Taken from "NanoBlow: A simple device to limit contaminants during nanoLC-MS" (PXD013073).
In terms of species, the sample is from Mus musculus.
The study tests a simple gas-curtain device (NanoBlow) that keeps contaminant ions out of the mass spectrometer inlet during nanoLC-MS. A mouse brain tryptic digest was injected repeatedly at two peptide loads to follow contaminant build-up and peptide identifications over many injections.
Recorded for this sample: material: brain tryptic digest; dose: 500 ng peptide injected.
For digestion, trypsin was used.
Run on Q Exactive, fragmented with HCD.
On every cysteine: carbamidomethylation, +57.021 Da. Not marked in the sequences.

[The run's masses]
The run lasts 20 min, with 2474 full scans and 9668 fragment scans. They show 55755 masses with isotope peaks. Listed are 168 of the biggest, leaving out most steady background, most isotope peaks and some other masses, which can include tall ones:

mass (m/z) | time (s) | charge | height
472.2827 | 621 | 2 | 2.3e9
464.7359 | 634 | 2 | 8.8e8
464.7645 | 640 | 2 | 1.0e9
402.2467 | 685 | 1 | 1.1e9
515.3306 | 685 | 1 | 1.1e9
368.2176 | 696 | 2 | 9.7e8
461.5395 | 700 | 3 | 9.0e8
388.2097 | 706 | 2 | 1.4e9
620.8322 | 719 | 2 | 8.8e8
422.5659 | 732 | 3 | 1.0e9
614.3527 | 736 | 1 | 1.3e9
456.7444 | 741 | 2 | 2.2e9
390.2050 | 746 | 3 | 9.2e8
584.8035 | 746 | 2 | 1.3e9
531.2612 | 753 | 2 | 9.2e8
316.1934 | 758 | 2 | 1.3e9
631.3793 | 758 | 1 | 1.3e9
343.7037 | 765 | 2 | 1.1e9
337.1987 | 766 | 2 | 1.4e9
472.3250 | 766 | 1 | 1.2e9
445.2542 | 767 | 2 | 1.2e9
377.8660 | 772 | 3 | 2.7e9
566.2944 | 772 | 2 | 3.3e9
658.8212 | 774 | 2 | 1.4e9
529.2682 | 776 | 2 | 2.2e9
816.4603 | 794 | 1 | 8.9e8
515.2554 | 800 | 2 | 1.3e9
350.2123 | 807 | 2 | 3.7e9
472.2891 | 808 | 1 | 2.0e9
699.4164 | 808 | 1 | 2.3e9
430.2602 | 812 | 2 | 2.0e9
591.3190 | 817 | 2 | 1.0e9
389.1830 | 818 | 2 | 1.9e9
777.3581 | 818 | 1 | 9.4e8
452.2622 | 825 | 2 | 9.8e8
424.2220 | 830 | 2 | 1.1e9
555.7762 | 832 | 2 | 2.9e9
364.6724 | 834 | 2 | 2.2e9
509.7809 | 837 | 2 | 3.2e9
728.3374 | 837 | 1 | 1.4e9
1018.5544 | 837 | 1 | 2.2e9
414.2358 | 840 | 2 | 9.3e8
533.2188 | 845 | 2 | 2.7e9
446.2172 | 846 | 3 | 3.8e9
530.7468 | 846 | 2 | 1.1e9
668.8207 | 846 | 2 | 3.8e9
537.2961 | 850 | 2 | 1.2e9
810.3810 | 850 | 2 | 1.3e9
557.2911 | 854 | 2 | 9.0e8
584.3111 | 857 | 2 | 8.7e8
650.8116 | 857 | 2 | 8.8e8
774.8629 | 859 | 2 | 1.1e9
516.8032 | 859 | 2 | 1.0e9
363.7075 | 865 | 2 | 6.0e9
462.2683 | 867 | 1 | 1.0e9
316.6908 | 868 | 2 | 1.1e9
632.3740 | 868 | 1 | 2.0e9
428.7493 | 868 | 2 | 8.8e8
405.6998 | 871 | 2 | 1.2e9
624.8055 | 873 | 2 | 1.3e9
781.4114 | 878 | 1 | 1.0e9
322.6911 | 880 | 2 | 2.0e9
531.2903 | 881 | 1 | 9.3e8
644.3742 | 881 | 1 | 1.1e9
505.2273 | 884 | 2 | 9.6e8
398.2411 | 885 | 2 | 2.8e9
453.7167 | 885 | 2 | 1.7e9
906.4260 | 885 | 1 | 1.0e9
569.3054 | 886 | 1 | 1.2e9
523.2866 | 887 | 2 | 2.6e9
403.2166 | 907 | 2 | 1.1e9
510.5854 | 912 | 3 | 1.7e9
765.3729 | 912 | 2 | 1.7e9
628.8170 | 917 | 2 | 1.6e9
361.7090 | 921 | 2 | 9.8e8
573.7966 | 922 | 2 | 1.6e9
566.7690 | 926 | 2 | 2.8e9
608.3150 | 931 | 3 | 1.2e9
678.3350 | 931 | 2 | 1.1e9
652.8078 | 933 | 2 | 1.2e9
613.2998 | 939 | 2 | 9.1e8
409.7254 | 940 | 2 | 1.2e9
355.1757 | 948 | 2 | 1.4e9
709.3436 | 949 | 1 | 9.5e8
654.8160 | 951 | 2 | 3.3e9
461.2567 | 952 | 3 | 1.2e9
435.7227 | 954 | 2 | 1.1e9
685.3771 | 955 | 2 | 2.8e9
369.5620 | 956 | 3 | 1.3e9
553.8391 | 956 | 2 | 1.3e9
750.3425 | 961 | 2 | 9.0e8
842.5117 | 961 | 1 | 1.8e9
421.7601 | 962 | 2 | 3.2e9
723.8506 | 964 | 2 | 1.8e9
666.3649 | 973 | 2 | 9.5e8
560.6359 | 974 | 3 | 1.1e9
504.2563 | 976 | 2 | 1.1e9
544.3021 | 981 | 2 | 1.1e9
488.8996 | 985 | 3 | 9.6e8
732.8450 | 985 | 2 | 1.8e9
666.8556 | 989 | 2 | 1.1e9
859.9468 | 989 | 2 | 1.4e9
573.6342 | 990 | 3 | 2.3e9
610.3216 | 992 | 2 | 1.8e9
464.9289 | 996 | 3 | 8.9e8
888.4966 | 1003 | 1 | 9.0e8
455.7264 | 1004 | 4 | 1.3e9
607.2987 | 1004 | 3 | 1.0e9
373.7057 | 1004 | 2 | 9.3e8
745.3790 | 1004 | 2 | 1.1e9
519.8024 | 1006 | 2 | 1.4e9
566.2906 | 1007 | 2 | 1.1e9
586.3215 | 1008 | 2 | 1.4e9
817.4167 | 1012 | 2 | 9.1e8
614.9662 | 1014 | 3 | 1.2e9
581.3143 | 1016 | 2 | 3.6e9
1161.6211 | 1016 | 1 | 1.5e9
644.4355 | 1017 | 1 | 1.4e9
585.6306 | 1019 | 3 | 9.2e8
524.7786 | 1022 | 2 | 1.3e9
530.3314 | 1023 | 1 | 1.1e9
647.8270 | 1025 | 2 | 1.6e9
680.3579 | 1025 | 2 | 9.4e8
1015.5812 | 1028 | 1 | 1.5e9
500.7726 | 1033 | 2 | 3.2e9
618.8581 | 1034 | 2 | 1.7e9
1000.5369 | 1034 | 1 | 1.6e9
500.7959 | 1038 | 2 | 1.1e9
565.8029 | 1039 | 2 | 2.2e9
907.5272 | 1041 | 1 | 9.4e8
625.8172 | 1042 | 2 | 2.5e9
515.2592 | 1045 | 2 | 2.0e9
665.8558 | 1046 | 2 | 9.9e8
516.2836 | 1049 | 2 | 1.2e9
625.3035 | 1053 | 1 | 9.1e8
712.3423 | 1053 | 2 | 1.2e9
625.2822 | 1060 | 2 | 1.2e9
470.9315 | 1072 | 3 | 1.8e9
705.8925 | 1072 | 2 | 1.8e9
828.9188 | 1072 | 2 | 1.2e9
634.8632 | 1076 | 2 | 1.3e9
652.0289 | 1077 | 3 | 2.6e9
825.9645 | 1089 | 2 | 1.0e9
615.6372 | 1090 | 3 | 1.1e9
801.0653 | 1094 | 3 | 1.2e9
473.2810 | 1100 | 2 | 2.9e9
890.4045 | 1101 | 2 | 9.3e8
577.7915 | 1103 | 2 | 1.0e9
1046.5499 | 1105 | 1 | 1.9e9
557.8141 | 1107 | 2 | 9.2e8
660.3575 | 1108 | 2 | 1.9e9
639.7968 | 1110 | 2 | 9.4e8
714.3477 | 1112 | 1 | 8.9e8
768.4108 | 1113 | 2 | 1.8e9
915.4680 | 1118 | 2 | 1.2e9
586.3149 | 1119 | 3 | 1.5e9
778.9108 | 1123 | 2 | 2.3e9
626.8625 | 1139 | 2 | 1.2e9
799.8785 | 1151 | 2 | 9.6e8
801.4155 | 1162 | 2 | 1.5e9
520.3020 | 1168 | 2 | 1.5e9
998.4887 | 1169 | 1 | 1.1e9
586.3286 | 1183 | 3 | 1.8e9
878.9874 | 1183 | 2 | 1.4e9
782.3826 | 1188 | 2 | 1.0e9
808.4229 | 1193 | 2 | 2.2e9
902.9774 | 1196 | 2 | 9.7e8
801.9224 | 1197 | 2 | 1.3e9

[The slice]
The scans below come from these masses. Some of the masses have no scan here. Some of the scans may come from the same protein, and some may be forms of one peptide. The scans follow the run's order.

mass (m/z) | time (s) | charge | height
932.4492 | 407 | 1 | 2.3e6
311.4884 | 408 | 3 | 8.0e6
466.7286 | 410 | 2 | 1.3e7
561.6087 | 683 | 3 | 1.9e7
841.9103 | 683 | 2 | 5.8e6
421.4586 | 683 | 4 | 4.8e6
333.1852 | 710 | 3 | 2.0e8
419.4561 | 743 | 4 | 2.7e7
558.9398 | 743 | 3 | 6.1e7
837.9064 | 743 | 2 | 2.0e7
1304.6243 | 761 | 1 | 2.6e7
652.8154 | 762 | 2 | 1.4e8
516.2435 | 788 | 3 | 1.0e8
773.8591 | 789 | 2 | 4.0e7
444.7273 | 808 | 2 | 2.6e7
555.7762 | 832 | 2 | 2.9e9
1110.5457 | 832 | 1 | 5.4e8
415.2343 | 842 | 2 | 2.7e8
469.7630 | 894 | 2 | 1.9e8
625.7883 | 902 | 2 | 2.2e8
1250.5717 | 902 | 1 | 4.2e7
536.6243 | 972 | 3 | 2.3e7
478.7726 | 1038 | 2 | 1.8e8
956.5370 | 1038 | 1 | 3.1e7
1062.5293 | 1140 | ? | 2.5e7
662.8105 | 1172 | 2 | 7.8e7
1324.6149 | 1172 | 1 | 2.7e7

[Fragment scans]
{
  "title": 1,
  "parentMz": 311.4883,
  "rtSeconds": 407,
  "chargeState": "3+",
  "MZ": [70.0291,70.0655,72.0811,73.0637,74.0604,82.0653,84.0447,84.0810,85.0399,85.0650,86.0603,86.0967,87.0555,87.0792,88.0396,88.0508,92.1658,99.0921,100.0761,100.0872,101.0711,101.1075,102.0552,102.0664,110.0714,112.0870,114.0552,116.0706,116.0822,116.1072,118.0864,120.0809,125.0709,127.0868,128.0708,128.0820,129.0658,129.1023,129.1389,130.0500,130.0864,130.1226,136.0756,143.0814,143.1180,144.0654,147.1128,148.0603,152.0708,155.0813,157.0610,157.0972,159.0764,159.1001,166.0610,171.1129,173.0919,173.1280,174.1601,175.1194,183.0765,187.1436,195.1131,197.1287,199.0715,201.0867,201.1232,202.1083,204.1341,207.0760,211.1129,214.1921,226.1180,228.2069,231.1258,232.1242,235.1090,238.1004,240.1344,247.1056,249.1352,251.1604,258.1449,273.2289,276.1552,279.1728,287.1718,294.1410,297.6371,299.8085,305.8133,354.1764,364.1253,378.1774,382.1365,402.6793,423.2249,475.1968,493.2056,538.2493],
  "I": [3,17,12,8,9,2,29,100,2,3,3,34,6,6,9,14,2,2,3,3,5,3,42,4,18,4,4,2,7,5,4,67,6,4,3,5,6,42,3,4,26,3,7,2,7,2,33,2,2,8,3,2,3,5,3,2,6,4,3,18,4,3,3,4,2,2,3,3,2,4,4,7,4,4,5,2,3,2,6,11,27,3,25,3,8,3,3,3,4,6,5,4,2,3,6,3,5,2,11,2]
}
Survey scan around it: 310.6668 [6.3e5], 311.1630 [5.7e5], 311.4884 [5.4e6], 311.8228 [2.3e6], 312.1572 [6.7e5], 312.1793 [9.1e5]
Proposed sequence: KHEDFEK - firm
Source protein: Spectrin alpha chain, non-erythrocytic 1 (Sptan1, P16546)
Peak identities: 74.0604: y1^2+, 84.0447: E-H2O immonium, 84.0810: K-NH3 immonium, 88.0396: D immonium, 101.1075: a1, 102.0552: E immonium, 110.0714: H immonium, 120.0809: F immonium, 125.0709: b2-NH3^2+, 129.1023: y1-H2O, 130.0864: y1-NH3, 147.1128: y1, 247.1056: b4-NH3^2+, 249.1352: b2-NH3, 258.1449: y2-H2O, 276.1552: y2, 305.8133: precursor-NH3^3+, 364.1253: HED-H2O internal, 378.1774: b3-NH3, 382.1365: HED internal, 402.6793: y6^2+, 423.2249: y3, 493.2056: b4-NH3, 538.2493: y4

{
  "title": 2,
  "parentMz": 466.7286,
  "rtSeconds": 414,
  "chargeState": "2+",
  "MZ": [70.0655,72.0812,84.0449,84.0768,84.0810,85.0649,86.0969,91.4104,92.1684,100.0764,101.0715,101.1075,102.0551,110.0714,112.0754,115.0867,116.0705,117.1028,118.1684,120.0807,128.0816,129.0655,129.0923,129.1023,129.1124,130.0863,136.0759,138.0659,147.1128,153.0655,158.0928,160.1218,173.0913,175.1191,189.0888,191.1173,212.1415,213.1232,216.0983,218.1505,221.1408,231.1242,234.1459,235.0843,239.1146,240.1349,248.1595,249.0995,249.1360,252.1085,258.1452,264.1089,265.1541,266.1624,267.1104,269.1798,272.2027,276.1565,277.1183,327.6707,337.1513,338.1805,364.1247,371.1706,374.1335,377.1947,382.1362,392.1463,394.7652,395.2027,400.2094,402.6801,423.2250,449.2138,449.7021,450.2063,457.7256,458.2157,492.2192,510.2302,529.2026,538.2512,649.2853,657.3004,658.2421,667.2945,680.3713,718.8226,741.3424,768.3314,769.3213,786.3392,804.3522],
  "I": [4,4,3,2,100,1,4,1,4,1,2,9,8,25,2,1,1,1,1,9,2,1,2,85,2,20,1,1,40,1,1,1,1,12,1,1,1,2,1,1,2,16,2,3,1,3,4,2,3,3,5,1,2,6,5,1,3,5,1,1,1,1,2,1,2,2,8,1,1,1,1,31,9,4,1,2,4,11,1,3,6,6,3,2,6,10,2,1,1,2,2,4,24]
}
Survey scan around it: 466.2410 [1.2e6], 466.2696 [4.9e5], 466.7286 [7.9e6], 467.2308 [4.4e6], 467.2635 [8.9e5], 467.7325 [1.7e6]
Same neutral mass as scan 1, in a different charge state and at about the same time. The peaks in common include that scan's y1, y2, y3, y4 and y6^2+.
Proposed sequence: KHEDFEK - firm
Source protein: Spectrin alpha chain, non-erythrocytic 1 (Sptan1, P16546)
Peak identities: 84.0449: E-H2O immonium, 84.0810: K-NH3 immonium, 101.1075: a1, 102.0551: E immonium, 110.0714: H immonium, 120.0807: F immonium, 129.1023: y1-H2O, 130.0863: y1-NH3, 147.1128: y1, 239.1146: HE-CO internal, 249.0995: HE-H2O internal, 249.1360: b2-NH3, 258.1452: y2-H2O, 266.1624: b2, 267.1104: HE internal, 276.1565: y2, 277.1183: FE internal, 364.1247: HED-H2O internal, 374.1335: EDF-H2O internal, 377.1947: b3-H2O, 382.1362: HED internal, 392.1463: EDF internal, 395.2027: b3, 402.6801: y6^2+, 423.2250: y3, 457.7256: precursor-H2O^2+, 458.2157: precursor-NH3^2+, 492.2192: b4-H2O, 510.2302: b4, 529.2026: HEDF internal, 538.2512: y4, 649.2853: y5-H2O, 657.3004: b5, 667.2945: y5, 768.3314: b6-H2O, 769.3213: b6-NH3, 786.3392: b6, 804.3522: y6

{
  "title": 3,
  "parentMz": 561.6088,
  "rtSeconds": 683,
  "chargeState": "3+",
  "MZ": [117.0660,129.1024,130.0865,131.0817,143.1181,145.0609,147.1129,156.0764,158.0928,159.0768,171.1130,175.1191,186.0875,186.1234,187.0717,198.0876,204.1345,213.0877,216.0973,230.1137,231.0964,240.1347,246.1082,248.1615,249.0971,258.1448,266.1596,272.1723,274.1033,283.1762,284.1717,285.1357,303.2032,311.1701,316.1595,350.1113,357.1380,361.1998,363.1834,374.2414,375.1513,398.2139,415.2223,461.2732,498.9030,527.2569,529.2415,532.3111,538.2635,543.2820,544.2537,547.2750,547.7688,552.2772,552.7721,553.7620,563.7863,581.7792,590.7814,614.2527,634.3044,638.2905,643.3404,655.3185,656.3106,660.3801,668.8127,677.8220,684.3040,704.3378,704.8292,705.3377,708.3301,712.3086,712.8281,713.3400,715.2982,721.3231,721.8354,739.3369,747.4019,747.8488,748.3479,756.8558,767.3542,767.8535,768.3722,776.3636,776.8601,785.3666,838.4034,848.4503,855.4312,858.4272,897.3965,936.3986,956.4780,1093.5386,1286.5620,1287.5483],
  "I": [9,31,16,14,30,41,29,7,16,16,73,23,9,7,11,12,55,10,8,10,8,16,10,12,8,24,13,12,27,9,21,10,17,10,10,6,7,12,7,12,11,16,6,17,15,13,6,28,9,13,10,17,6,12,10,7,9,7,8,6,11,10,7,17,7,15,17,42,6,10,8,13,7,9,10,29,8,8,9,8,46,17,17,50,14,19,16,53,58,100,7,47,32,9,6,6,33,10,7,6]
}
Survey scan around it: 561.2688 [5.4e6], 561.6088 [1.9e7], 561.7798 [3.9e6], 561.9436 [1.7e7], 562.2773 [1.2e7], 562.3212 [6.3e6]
Proposed sequence: LGSASSSHTSIQENHK - firm
Source protein: Calcium/calmodulin-dependent protein kinase type IV (Camk4, P08414)
Peak identities: 117.0660: GS-CO internal, 129.1024: y1-H2O, 130.0865: y1-NH3, 131.0817: SA-CO internal, 143.1181: a2, 145.0609: GS internal, 147.1129: y1, 159.0768: SA internal, 171.1130: b2, 198.0876: GSA-H2O internal, 216.0973: GSA internal, 240.1347: b3-H2O, 246.1082: SAS internal, 258.1448: b3, 266.1596: y2-H2O, 284.1717: y2, 311.1701: b4-H2O, 398.2139: y3, 527.2569: y4, 538.2635: y9-H2O^2+, 547.2750: y9^2+, 581.7792: y10-H2O^2+, 634.3044: y11^2+, 638.2905: y5-NH3, 655.3185: y5, 668.8127: y12-H2O^2+, 677.8220: y12^2+, 704.3378: y13-H2O^2+, 704.8292: y13-NH3^2+, 713.3400: y13^2+, 747.8488: y14-H2O^2+, 748.3479: y14-NH3^2+, 756.8558: y14^2+, 776.3636: y15-H2O^2+, 776.8601: y15-NH3^2+, 785.3666: y15^2+, 838.4034: y7-NH3, 855.4312: y7, 956.4780: y8, 1093.5386: y9

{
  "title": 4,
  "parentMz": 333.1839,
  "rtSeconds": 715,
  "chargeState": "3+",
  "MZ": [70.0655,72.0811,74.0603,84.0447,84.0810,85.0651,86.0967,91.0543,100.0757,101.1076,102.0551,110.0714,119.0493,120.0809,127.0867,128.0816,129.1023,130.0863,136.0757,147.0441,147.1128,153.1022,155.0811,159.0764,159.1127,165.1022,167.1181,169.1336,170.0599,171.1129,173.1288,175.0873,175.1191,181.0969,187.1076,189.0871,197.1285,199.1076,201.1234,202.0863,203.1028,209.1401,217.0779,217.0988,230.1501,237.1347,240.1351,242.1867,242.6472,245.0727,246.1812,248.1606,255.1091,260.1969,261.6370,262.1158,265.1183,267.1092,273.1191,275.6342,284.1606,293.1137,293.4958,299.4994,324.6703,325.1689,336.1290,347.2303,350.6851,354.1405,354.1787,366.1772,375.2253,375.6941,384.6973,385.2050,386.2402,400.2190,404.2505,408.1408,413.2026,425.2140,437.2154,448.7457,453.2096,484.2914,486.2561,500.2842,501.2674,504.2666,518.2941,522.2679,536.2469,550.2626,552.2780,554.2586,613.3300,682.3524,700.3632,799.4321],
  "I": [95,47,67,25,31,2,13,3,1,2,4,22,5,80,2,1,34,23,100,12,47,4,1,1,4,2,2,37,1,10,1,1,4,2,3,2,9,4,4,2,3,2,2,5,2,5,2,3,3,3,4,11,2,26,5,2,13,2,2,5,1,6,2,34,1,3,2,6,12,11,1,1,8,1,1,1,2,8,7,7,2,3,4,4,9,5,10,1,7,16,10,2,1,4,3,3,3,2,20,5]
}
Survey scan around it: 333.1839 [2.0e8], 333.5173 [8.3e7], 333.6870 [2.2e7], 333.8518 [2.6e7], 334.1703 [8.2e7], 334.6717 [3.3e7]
Proposed sequence: TPVSEHVTK - firm
Source protein: Albumin (Alb, P07724)
Peak identities: 70.0655: P immonium, 72.0811: V immonium, 74.0603: y1^2+, 84.0447: E-H2O immonium, 84.0810: K-NH3 immonium, 101.1076: K immonium, 102.0551: E immonium, 110.0714: H immonium, 129.1023: y1-H2O, 130.0863: y1-NH3, 147.1128: y1, 171.1129: a2, 181.0969: b2-H2O, 199.1076: b2, 230.1501: y2-H2O, 242.6472: y4^2+, 248.1606: y2, 284.1606: PVS internal, 299.4994: y8^3+, 336.1290: SEH-H2O internal, 347.2303: y3, 350.6851: y6^2+, 354.1405: SEH internal, 366.1772: EHV internal, 375.6941: b7^2+, 385.2050: b4, 400.2190: y7^2+, 413.2026: PVSE internal, 448.7457: y8^2+, 453.2096: VSEH internal, 484.2914: y4, 550.2626: PVSEH internal, 613.3300: y5, 682.3524: y6-H2O, 700.3632: y6, 799.4321: y7

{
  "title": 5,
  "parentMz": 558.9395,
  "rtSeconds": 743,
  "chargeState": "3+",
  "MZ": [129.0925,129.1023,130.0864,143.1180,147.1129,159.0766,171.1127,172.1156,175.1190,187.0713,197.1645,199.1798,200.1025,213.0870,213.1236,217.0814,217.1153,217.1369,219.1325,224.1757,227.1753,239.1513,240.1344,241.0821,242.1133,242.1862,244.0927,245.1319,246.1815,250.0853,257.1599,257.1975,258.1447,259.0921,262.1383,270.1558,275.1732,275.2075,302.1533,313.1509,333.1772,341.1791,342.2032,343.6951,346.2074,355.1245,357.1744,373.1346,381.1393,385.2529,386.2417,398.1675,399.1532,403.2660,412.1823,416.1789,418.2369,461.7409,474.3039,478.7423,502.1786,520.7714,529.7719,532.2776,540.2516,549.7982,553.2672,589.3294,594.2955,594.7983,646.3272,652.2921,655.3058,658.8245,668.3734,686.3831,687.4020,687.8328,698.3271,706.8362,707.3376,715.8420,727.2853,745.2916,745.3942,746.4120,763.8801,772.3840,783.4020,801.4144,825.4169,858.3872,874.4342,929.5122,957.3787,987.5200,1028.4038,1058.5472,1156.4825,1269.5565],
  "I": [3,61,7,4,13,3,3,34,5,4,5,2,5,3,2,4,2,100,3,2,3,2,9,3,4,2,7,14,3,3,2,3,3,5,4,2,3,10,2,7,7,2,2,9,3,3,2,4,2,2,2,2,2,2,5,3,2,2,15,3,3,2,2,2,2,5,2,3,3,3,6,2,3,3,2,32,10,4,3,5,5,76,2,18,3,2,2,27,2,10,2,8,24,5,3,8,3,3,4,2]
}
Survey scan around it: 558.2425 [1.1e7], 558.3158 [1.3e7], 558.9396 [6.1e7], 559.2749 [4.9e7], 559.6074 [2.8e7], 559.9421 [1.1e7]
Proposed sequence: MLGGEEEKDPDAQKK - firm
Source protein: Complexin-2 (Cplx2, P84086)
Peak identities: 129.1023: y1-H2O, 130.0864: y1-NH3, 143.1180: LG-CO internal, 147.1129: y1, 159.0766: GE-CO internal, 171.1127: LG internal, 187.0713: GE internal, 200.1025: AQ internal, 213.0870: DP internal, 217.1369: a2, 240.1344: EK-H2O internal, 241.0821: EE-H2O internal, 244.0927: GGE internal, 245.1319: b2, 257.1599: QK internal, 257.1975: y2-H2O, 258.1447: EK internal, 259.0921: EE internal, 275.2075: y2, 302.1533: b3, 341.1791: KDP internal, 343.6951: y6^2+, 357.1744: LGGE internal, 373.1346: GGEE internal, 385.2529: y3-H2O, 386.2417: y3-NH3, 399.1532: DPDA internal, 403.2660: y3, 412.1823: PDAQ internal, 474.3039: y4, 520.7714: y9-H2O^2+, 529.7719: y9^2+, 553.2672: precursor-NH3^3+, 589.3294: y5, 594.2955: y10^2+, 594.7983: y10^2+ isotope, 658.8245: y11^2+, 668.3734: y6-H2O, 686.3831: y6, 706.8362: y13-H2O^2+, 707.3376: y13-H2O^2+ isotope, 715.8420: y13^2+, 772.3840: y14^2+, 783.4020: y7-H2O, 801.4144: y7, 929.5122: y8, 1058.5472: y9

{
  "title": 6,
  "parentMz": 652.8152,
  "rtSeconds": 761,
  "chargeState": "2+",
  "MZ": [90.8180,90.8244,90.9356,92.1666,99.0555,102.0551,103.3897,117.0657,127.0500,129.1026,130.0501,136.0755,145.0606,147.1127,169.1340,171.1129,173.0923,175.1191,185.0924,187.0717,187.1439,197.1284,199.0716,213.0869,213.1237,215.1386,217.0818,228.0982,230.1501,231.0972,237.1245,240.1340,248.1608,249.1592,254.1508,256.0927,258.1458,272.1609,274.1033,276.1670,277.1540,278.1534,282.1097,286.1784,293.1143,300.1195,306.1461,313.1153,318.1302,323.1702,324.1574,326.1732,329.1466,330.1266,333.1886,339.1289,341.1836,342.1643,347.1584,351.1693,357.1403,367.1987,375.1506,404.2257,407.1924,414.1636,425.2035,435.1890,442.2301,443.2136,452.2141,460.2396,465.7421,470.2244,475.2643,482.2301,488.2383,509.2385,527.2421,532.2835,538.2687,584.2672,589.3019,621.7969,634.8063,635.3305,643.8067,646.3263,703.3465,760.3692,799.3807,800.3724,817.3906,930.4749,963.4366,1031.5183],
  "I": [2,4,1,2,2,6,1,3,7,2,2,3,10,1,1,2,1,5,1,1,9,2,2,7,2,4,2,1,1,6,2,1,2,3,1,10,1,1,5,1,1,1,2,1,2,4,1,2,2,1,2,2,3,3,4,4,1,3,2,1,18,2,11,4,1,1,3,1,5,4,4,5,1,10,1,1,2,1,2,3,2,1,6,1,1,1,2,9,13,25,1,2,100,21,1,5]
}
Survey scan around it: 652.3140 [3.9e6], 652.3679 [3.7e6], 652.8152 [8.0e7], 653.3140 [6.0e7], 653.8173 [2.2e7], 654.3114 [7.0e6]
Proposed sequence: GSETLGGGGGGAAGTR - firm
Source protein: Sodium- and chloride-dependent GABA transporter 3 (Slc6a11, P31650)
Peak identities: 102.0551: E immonium, 117.0657: a2, 127.0500: b2-H2O, 145.0606: b2, 171.1129: LG internal, 175.1191: y1, 187.1439: TL-CO internal, 197.1284: TL-H2O internal, 199.0716: SE-H2O internal, 213.0869: ET-H2O internal, 215.1386: TL internal, 217.0818: SE internal, 231.0972: ET internal, 254.1508: TLG-H2O internal, 256.0927: b3-H2O, 272.1609: TLG internal, 274.1033: b3, 276.1670: y2, 300.1195: SET-H2O internal, 318.1302: SET internal, 333.1886: y3, 347.1584: a4, 357.1403: b4-H2O, 375.1506: b4, 404.2257: y4, 460.2396: a5, 465.7421: y12^2+, 470.2244: b5-H2O, 475.2643: y5, 488.2383: b5, 527.2421: b6-H2O, 532.2835: y6, 584.2672: b7-H2O, 589.3019: y7, 643.8067: precursor-H2O^2+, 646.3263: y8, 703.3465: y9, 760.3692: y10, 799.3807: y11-H2O, 800.3724: y11-NH3, 817.3906: y11, 930.4749: y12, 1031.5183: y13

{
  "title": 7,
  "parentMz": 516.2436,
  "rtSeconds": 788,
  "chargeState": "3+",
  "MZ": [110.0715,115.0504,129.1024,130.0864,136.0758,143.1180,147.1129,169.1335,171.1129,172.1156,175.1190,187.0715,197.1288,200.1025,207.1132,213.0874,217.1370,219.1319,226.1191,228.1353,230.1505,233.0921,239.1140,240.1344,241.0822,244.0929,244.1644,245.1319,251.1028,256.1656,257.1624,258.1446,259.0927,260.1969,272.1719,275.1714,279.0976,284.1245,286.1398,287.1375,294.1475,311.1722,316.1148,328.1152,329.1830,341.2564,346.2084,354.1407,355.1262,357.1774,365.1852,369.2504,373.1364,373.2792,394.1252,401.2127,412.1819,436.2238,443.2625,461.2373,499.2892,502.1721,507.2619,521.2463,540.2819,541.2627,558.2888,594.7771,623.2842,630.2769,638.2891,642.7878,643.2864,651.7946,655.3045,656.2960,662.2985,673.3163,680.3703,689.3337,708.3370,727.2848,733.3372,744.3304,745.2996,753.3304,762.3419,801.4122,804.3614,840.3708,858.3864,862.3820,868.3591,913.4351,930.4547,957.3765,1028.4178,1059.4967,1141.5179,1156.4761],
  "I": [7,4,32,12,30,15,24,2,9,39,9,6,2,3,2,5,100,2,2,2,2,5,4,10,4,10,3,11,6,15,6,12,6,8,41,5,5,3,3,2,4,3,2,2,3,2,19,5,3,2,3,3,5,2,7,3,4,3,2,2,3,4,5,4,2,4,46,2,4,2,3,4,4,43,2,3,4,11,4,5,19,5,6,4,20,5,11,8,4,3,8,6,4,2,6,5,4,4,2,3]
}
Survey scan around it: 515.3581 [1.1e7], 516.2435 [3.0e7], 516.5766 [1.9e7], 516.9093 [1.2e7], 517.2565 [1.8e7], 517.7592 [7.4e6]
Against scan 5, this peptide measures about 128.09 Da lighter. The peaks in common include that scan's b2 and y1. Shifted by that mass: scan 5's y3 to 275.1714 (y2 here), y4 to 346.2084 (y3 here), y5 to 461.2373 (y4 here), y6 to 558.2888 (y5 here), y7 to 673.3163 (y6 here).
Proposed sequence: MLGGEEEKDPDAQK - firm
Source protein: Complexin-2 (Cplx2, P84086)
Peak identities: 115.0504: GG internal, 129.1024: y1-H2O, 130.0864: y1-NH3, 143.1180: LG-CO internal, 147.1129: y1, 171.1129: LG internal, 187.0715: GE internal, 200.1025: AQ internal, 213.0874: DP internal, 217.1370: a2, 228.1353: LGG internal, 241.0822: EE-H2O internal, 244.0929: GGE internal, 245.1319: b2, 257.1624: y2-H2O, 258.1446: y2-NH3, 259.0927: EE internal, 275.1714: y2, 284.1245: PDA internal, 316.1148: GEE internal, 328.1152: DPD internal, 329.1830: y3-NH3, 346.2084: y3, 357.1774: LGGE internal, 373.1364: GGEE internal, 401.2127: y7^2+, 412.1819: PDAQ internal, 461.2373: y4, 521.2463: y9-H2O^2+, 540.2819: y5-H2O, 541.2627: y5-NH3, 558.2888: y5, 594.7771: y10^2+, 623.2842: y11^2+, 642.7878: y12-H2O^2+, 643.2864: y12-NH3^2+, 651.7946: y12^2+, 655.3045: y6-H2O, 656.2960: y6-NH3, 673.3163: y6, 708.3370: y13^2+, 801.4122: y7, 913.4351: y8-NH3, 930.4547: y8, 1059.4967: y9

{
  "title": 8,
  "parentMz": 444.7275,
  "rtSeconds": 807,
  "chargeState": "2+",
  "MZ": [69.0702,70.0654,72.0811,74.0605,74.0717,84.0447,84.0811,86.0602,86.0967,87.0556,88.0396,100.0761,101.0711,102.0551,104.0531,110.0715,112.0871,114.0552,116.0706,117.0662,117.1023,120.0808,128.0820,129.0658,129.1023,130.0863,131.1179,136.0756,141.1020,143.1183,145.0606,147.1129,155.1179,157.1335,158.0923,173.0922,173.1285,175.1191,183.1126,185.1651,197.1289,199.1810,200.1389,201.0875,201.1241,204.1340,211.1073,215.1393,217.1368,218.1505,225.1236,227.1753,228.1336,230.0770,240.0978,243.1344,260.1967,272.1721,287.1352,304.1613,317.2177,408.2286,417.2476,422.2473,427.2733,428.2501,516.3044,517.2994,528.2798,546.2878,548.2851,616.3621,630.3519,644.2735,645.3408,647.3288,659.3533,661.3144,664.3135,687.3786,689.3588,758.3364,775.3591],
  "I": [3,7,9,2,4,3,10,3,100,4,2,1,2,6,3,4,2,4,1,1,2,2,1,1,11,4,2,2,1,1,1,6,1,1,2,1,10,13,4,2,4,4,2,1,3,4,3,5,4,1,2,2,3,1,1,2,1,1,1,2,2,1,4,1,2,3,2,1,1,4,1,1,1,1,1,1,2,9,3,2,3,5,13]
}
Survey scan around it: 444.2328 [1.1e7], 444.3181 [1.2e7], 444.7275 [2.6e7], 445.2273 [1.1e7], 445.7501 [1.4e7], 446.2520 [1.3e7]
Proposed sequence: INDEIER - firm
Source protein: Guanine nucleotide-binding protein G(q) subunit alpha (Gnaq, P21279)
Peak identities: 84.0447: E-H2O immonium, 86.0967: L/I immonium, 87.0556: N immonium, 88.0396: D immonium, 102.0551: E immonium, 112.0871: R-NH3 immonium, 158.0923: y1-NH3, 175.1191: y1, 200.1389: a2, 211.1073: b2-NH3, 215.1393: EI-CO internal, 225.1236: EI-H2O internal, 228.1336: b2, 230.0770: ND internal, 243.1344: EI internal, 287.1352: y2-NH3, 304.1613: y2, 417.2476: y3, 528.2798: y4-H2O, 546.2878: y4, 661.3144: y5, 758.3364: y6-NH3, 775.3591: y6

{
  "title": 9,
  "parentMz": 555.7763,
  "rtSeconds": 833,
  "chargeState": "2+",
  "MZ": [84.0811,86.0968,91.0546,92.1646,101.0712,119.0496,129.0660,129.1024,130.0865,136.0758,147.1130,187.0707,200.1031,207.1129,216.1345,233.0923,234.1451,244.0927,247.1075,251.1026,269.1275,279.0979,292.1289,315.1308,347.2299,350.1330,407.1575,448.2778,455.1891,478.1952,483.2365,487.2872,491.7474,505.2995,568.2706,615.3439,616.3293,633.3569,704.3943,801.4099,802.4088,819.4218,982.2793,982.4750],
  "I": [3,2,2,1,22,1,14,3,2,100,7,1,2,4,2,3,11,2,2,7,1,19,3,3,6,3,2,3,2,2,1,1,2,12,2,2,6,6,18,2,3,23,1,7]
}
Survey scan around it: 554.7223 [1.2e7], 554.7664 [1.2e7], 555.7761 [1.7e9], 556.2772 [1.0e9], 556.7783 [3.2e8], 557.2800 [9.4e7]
Proposed sequence: GAYDAQGTLSK - firm
Source protein: Isoform 4 of Myelin basic protein (Mbp, P04370-4) (or a close relative)
Peak identities: 84.0811: K-NH3 immonium, 86.0968: L/I immonium, 101.0712: a2, 129.0660: b2, 129.1024: y1-H2O, 130.0865: y1-NH3, 136.0758: Y immonium, 147.1130: y1, 187.0707: DA internal, 200.1031: AQ internal, 216.1345: y2-H2O, 234.1451: y2, 251.1026: YD-CO internal, 279.0979: YD internal, 292.1289: b3, 315.1308: DAQ internal, 347.2299: y3, 350.1330: AYD internal, 407.1575: b4, 448.2778: y4, 478.1952: b5, 483.2365: y9-NH3^2+, 487.2872: y5-H2O, 491.7474: y9^2+, 505.2995: y5, 615.3439: y6-H2O, 616.3293: y6-NH3, 633.3569: y6, 704.3943: y7, 801.4099: y8-H2O, 819.4218: y8

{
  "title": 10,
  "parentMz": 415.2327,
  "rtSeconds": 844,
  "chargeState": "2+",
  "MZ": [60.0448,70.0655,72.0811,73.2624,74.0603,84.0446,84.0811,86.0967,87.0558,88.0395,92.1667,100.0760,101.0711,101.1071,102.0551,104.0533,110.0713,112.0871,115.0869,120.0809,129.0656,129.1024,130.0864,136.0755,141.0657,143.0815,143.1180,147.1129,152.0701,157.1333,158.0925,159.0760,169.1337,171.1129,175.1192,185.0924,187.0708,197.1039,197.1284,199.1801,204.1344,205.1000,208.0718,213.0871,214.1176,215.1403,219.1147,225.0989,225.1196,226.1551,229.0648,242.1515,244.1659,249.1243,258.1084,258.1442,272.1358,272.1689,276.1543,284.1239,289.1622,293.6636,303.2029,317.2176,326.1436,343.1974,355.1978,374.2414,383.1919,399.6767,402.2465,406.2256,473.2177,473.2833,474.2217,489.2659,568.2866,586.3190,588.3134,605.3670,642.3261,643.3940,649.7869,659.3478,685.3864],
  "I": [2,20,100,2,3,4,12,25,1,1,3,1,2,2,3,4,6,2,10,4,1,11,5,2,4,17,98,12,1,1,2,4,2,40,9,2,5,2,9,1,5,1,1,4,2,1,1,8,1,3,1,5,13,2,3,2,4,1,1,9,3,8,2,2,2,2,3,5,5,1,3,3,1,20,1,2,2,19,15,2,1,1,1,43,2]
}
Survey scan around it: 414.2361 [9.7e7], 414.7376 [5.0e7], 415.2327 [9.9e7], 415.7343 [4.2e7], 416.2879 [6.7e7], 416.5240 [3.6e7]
Proposed sequence: AVADALNR - firm
Source protein: Microtubule-associated protein 6 (Map6, Q7TSJ2)
Peak identities: 72.0811: V immonium, 86.0967: L/I immonium, 87.0558: N immonium, 88.0395: D immonium, 112.0871: R-NH3 immonium, 143.1180: a2, 158.0925: y1-NH3, 159.0760: AD-CO internal, 171.1129: b2, 175.1192: y1, 187.0708: AD internal, 242.1515: b3, 258.1084: ADA internal, 272.1358: y2-NH3, 289.1622: y2, 402.2465: y3, 406.2256: precursor-H2O^2+, 473.2833: y4, 588.3134: y5, 642.3261: y6-NH3, 659.3478: y6
Probably mixed in: AAVPDAVGK, charge 2, m/z 414.24; its peaks: 143.0815: b2, 147.1129: y1, 204.1344: y2, 303.2029: y3, 374.2414: y4, 489.2659: y5, 586.3190: y6, 685.3864: y7

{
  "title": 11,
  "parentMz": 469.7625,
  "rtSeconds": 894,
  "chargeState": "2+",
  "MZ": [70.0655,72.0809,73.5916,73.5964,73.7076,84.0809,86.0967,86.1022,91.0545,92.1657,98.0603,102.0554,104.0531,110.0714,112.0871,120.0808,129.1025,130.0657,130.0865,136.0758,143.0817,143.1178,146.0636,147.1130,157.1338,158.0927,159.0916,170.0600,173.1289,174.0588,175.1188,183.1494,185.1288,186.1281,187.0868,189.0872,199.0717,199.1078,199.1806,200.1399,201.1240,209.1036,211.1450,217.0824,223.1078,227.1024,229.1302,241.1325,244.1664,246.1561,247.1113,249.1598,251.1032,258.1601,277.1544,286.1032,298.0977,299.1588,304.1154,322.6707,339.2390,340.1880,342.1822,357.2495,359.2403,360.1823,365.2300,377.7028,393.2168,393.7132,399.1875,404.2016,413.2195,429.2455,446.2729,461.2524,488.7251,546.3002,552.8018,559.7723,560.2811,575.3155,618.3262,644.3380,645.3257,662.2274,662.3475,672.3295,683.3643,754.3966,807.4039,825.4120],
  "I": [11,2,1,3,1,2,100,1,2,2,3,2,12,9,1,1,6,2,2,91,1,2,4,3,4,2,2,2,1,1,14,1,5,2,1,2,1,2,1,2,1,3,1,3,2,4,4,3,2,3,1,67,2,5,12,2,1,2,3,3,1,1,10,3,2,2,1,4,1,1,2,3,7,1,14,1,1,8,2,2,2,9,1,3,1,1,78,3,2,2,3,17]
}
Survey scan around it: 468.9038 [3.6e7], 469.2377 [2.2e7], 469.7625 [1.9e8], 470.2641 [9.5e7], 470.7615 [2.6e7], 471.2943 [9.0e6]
Proposed sequence: none found
Part of the spectrum fits: LYSESLAR, charge 2, m/z 469.75; its peaks: 175.1188: y1, 246.1561: y2, 277.1544: b2, 359.2403: y3, 446.2729: y4, 575.3155: y5, 662.3475: y6, 825.4120: y7

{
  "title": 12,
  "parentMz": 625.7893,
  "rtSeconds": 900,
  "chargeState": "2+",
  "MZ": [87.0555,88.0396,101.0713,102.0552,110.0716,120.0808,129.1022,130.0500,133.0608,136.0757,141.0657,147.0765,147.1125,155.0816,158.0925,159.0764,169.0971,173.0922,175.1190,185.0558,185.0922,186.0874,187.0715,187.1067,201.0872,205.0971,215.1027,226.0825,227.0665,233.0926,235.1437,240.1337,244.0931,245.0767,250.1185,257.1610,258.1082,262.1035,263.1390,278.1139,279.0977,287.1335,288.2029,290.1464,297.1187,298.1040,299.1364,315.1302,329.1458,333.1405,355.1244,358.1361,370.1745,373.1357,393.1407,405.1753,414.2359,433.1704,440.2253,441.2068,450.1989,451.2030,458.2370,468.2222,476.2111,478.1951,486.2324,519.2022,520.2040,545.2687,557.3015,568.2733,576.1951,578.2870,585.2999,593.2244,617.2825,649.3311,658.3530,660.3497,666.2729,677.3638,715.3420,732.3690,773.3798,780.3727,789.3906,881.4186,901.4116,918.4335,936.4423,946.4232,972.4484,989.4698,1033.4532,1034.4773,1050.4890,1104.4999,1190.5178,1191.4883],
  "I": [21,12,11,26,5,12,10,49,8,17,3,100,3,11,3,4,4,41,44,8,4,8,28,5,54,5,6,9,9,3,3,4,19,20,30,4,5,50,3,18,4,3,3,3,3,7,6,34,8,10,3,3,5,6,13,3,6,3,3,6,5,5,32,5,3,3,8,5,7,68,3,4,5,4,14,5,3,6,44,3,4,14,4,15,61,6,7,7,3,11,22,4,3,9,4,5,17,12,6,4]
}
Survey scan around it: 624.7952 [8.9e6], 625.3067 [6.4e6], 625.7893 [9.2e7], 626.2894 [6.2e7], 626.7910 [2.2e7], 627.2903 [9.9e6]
Proposed sequence: KQNDVFGEADQ - firm
Source protein: Rab GDP dissociation inhibitor alpha (Gdi1, P50396)
Peak identities: 87.0555: N immonium, 88.0396: D immonium, 101.0713: Q immonium, 102.0552: E immonium, 120.0808: F immonium, 130.0500: y1-NH3, 147.0765: y1, 240.1337: b2-NH3, 244.0931: y2-H2O, 245.0767: y2-NH3, 257.1610: b2, 258.1082: GEA internal, 262.1035: y2, 315.1302: y3-H2O, 329.1458: NDV internal, 333.1405: y3, 358.1361: QND internal, 373.1357: GEAD internal, 405.1753: FGEA internal, 451.2030: b8-NH3^2+, 458.2370: a4, 468.2222: b4-H2O, 476.2111: NDVF internal, 486.2324: b4, 519.2022: y5, 557.3015: a5, 568.2733: b5-NH3, 585.2999: b5, 666.2729: y6, 715.3420: b6-NH3, 732.3690: b6, 789.3906: b7, 901.4116: b8-NH3, 918.4335: b8, 972.4484: b9-NH3, 989.4698: b9, 1104.4999: b10

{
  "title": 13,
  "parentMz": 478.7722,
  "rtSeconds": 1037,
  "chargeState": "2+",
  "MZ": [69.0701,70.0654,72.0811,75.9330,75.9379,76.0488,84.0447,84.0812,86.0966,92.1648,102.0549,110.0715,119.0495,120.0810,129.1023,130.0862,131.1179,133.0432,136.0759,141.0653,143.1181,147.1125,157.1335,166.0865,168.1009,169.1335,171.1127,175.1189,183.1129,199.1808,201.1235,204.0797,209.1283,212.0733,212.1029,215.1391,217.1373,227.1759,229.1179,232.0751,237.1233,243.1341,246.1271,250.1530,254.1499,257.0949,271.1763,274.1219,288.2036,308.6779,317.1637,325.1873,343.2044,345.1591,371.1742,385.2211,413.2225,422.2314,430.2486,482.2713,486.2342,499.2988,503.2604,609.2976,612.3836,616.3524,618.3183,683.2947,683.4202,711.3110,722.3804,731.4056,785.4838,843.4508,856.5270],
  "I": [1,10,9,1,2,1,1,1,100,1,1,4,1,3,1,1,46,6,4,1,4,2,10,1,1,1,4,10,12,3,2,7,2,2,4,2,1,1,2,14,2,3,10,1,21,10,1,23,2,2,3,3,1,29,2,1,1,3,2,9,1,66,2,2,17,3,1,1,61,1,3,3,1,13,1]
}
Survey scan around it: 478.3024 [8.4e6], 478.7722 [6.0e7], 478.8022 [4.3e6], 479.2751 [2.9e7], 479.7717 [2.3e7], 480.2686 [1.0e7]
Proposed sequence: LCAIPNLR - firm
Source protein: Albumin (Alb, P07724)
Peak identities: 70.0654: P immonium, 86.0966: L/I immonium, 133.0432: C(cam) immonium, 175.1189: y1, 204.0797: CA-CO internal, 212.1029: PN internal, 232.0751: CA internal, 246.1271: a2, 250.1530: y4^2+, 271.1763: y2-NH3, 274.1219: b2, 288.2036: y2, 317.1637: a3, 325.1873: IPN internal, 345.1591: b3, 385.2211: y3-NH3, 422.2314: y7^2+, 482.2713: y4-NH3, 499.2988: y4, 612.3836: y5, 683.4202: y6, 843.4508: y7

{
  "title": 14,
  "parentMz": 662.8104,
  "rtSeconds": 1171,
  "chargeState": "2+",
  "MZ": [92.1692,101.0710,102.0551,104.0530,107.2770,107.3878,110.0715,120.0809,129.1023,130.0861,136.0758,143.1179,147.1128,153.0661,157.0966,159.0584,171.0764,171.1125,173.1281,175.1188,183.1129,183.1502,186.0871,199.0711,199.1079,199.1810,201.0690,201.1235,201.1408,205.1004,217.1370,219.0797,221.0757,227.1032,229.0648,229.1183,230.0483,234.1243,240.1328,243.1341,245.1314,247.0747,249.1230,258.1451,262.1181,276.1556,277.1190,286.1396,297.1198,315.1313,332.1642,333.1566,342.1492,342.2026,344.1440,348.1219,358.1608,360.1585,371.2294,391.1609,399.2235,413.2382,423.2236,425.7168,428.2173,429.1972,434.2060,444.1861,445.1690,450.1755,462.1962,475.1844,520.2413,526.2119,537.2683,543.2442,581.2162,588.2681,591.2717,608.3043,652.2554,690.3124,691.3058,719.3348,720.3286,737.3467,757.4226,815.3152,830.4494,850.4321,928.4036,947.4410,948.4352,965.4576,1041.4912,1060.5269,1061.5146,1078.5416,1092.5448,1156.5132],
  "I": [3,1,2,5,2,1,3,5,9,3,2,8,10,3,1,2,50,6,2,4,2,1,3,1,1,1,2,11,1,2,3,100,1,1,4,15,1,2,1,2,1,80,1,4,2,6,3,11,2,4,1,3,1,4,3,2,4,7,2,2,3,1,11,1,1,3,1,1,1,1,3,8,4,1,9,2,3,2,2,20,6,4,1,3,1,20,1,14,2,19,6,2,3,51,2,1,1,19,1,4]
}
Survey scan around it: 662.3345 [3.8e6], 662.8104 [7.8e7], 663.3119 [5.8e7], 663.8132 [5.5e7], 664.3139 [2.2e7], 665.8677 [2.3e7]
Proposed sequence: DMIDLEANFEK - firm
Source protein: V-type proton ATPase 116 kDa subunit a 1 (Atp6v0a1, Q9Z1G4)
Peak identities: 102.0551: E immonium, 104.0530: M immonium, 120.0809: F immonium, 129.1023: y1-H2O, 130.0861: y1-NH3, 147.1128: y1, 186.0871: AN internal, 201.1235: ID-CO internal, 217.1370: MI-CO internal, 219.0797: a2, 229.0648: b2-H2O, 229.1183: ID internal, 234.1243: NF-CO internal, 243.1341: LE internal, 245.1314: MI internal, 247.0747: b2, 249.1230: FE-CO internal, 258.1451: y2-H2O, 262.1181: NF internal, 276.1556: y2, 277.1190: FE internal, 297.1198: EAN-H2O internal, 315.1313: EAN internal, 332.1642: a3, 333.1566: ANF internal, 342.1492: b3-H2O, 342.2026: IDL internal, 358.1608: DLE internal, 360.1585: b3, 391.1609: NFE internal, 423.2236: y3, 425.7168: y7^2+, 428.2173: LEAN internal, 429.1972: DLEA internal, 462.1962: EANF internal, 475.1844: b4, 520.2413: y4-NH3, 537.2683: y4, 588.2681: b5, 591.2717: y5-NH3, 608.3043: y5, 719.3348: y6-H2O, 737.3467: y6, 850.4321: y7, 947.4410: y8-H2O, 948.4352: y8-NH3, 965.4576: y8, 1060.5269: y9-H2O, 1061.5146: y9-NH3, 1078.5416: y9

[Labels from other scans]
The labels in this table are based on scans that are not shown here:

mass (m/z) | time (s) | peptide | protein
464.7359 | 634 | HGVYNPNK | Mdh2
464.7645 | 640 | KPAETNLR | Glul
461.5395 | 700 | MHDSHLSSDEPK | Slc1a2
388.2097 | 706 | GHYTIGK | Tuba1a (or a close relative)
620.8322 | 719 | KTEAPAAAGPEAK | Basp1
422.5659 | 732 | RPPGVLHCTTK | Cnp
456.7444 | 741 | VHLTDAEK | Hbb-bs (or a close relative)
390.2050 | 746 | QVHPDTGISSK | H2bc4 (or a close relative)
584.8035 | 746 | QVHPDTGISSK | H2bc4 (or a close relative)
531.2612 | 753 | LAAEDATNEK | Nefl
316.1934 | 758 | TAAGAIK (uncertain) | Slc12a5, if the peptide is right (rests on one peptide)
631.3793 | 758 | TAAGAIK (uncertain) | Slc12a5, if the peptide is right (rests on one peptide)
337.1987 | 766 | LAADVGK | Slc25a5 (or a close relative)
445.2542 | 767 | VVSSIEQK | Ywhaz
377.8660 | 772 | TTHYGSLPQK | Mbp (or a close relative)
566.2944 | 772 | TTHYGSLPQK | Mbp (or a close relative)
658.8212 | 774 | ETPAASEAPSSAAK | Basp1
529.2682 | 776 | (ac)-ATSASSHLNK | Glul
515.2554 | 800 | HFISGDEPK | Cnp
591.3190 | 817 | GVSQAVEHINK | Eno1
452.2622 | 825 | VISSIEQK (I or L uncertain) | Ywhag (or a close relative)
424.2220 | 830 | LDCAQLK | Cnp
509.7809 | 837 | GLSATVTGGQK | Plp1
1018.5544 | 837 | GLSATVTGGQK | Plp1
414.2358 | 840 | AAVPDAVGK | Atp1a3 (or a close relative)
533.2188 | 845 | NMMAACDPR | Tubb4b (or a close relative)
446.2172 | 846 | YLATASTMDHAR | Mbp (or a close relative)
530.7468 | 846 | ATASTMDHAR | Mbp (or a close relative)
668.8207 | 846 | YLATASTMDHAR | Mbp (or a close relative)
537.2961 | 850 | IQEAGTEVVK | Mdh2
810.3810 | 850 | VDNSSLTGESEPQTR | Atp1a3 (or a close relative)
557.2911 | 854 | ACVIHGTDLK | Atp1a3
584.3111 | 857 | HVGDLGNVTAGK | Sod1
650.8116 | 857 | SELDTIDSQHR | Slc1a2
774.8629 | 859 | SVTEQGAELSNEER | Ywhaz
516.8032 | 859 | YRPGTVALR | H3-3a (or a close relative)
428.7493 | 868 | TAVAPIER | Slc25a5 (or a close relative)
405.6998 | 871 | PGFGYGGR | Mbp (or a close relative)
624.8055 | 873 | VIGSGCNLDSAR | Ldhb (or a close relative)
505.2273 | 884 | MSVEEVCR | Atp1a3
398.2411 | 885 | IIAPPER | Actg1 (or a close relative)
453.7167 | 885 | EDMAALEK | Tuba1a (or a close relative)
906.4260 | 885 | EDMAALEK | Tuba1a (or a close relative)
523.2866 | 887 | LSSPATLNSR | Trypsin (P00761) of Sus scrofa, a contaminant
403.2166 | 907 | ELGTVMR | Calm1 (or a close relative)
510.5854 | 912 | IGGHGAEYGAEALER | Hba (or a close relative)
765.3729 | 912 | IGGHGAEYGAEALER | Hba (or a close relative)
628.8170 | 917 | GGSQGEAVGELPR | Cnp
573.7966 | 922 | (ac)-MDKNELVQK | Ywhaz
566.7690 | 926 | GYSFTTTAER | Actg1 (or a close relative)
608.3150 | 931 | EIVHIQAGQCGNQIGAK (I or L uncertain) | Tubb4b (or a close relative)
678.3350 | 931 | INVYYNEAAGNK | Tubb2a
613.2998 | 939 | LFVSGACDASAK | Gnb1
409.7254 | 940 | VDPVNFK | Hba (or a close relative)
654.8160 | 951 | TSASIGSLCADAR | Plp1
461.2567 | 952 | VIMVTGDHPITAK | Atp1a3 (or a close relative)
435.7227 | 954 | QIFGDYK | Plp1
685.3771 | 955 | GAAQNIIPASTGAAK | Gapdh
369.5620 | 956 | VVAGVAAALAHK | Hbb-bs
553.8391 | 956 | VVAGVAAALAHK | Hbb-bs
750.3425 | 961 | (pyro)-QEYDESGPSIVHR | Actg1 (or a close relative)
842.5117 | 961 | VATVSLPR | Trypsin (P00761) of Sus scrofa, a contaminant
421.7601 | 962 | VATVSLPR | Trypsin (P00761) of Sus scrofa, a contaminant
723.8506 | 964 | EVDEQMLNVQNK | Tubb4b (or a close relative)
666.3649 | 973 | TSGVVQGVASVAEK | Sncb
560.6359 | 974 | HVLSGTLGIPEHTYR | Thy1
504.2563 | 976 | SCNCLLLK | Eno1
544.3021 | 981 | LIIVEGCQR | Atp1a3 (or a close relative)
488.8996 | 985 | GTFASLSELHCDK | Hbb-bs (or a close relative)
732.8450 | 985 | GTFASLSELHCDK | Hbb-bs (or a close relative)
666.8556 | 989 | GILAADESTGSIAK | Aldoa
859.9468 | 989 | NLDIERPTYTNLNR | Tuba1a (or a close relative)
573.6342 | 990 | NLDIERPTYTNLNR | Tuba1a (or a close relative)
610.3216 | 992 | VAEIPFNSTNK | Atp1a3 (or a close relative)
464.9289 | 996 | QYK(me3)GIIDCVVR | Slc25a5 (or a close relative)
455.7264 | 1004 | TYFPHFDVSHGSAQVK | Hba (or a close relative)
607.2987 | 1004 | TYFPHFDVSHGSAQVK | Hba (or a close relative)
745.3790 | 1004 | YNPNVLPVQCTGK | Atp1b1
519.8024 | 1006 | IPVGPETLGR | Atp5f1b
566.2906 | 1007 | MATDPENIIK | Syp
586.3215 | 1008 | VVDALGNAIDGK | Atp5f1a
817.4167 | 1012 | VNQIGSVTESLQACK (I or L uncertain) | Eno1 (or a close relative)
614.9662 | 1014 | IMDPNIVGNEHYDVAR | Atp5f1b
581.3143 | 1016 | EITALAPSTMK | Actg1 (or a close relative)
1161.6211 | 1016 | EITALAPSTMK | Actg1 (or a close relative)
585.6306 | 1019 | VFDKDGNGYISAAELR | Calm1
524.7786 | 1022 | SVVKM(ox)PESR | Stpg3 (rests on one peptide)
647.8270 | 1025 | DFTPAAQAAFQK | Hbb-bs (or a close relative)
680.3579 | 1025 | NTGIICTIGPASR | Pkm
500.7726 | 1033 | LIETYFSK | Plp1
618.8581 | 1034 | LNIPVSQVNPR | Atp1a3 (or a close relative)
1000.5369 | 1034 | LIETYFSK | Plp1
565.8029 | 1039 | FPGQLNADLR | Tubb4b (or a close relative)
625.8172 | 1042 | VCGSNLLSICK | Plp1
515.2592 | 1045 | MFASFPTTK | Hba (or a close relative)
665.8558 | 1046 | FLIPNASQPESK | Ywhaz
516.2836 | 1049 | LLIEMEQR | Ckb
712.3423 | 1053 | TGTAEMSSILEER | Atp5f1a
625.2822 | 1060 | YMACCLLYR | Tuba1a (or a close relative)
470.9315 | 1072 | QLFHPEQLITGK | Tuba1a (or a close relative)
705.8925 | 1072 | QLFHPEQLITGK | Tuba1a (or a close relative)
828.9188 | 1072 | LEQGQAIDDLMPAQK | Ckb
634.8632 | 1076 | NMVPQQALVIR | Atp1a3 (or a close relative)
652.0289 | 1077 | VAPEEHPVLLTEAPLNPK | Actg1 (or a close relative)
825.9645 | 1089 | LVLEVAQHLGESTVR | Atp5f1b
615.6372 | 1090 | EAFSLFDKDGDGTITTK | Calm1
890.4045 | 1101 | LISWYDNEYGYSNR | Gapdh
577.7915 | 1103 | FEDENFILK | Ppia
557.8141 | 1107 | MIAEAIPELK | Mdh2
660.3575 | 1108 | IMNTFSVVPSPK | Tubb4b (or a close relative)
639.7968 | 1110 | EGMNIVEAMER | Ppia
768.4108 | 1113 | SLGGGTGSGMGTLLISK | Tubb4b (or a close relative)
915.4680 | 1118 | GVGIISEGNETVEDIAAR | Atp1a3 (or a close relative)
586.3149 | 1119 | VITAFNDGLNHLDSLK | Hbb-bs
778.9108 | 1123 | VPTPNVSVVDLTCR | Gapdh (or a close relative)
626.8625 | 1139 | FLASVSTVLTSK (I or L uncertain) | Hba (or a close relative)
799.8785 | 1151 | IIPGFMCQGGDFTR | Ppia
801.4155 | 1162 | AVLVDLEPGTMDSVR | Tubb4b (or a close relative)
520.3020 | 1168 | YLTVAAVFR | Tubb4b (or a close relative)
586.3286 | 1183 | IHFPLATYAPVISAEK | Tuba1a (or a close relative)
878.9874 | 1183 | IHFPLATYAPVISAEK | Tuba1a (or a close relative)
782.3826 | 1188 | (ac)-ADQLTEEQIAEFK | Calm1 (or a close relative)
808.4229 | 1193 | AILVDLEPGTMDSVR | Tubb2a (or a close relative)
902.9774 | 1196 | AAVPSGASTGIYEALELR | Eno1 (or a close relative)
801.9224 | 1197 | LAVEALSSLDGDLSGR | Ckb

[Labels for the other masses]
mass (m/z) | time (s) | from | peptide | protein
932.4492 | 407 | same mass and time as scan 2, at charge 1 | KHEDFEK | Sptan1
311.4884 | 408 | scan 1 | KHEDFEK | Sptan1
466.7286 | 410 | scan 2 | KHEDFEK | Sptan1
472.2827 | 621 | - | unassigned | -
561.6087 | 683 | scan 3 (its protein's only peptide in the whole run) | LGSASSSHTSIQENHK | Camk4 (rests on one peptide)
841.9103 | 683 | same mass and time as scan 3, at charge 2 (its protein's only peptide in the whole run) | LGSASSSHTSIQENHK | Camk4 (rests on one peptide)
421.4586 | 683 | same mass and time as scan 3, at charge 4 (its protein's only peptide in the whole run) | LGSASSSHTSIQENHK | Camk4 (rests on one peptide)
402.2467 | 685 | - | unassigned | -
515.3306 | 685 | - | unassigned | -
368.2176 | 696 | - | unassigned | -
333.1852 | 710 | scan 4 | TPVSEHVTK | Alb
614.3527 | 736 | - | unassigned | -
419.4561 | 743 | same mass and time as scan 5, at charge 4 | MLGGEEEKDPDAQKK | Cplx2
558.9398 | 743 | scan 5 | MLGGEEEKDPDAQKK | Cplx2
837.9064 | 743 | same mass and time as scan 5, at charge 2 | MLGGEEEKDPDAQKK | Cplx2
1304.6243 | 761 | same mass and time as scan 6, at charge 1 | GSETLGGGGGGAAGTR | Slc6a11
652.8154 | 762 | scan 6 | GSETLGGGGGGAAGTR | Slc6a11
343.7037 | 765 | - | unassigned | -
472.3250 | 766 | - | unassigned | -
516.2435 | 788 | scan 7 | MLGGEEEKDPDAQK | Cplx2
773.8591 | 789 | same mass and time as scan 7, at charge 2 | MLGGEEEKDPDAQK | Cplx2
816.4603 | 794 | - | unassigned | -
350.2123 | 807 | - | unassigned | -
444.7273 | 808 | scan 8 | INDEIER | Gnaq
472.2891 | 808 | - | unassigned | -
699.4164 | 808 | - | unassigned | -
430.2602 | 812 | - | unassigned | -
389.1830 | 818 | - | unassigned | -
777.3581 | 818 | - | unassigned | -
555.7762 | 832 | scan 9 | GAYDAQGTLSK | Mbp (or a close relative)
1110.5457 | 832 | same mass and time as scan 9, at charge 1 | GAYDAQGTLSK | Mbp (or a close relative)
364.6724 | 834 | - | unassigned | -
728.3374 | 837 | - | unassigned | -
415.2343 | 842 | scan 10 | AVADALNR | Map6
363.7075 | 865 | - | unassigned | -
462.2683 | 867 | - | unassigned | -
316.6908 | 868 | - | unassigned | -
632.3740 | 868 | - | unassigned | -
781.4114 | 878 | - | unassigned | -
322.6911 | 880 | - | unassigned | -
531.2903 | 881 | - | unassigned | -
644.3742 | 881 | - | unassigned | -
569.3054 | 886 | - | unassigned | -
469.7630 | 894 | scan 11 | unassigned | -
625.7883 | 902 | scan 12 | KQNDVFGEADQ | Gdi1
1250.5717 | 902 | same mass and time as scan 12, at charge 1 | KQNDVFGEADQ | Gdi1
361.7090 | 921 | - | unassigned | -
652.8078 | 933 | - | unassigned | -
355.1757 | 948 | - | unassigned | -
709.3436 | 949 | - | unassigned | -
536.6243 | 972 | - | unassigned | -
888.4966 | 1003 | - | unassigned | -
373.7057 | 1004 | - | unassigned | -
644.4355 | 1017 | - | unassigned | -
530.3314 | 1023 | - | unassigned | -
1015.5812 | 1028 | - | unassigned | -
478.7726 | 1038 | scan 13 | LCAIPNLR | Alb
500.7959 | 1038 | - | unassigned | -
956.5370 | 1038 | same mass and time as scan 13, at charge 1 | LCAIPNLR | Alb
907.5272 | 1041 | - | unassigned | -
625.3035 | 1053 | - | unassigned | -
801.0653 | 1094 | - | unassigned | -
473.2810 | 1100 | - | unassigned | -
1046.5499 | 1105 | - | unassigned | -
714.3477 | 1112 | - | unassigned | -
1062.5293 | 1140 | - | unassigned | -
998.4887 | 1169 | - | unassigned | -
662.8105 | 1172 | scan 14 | DMIDLEANFEK | Atp6v0a1
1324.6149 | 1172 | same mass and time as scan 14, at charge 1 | DMIDLEANFEK | Atp6v0a1

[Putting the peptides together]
- Scans 4 and 13: 2 peptides of Albumin (Alb, P07724). These scans cover residues 98-105 and 491-499 of its 608 residues.
- Scans 5 and 7: 2 peptides of Complexin-2 (Cplx2, P84086). These scans cover residues 19-33 of its 134 residues.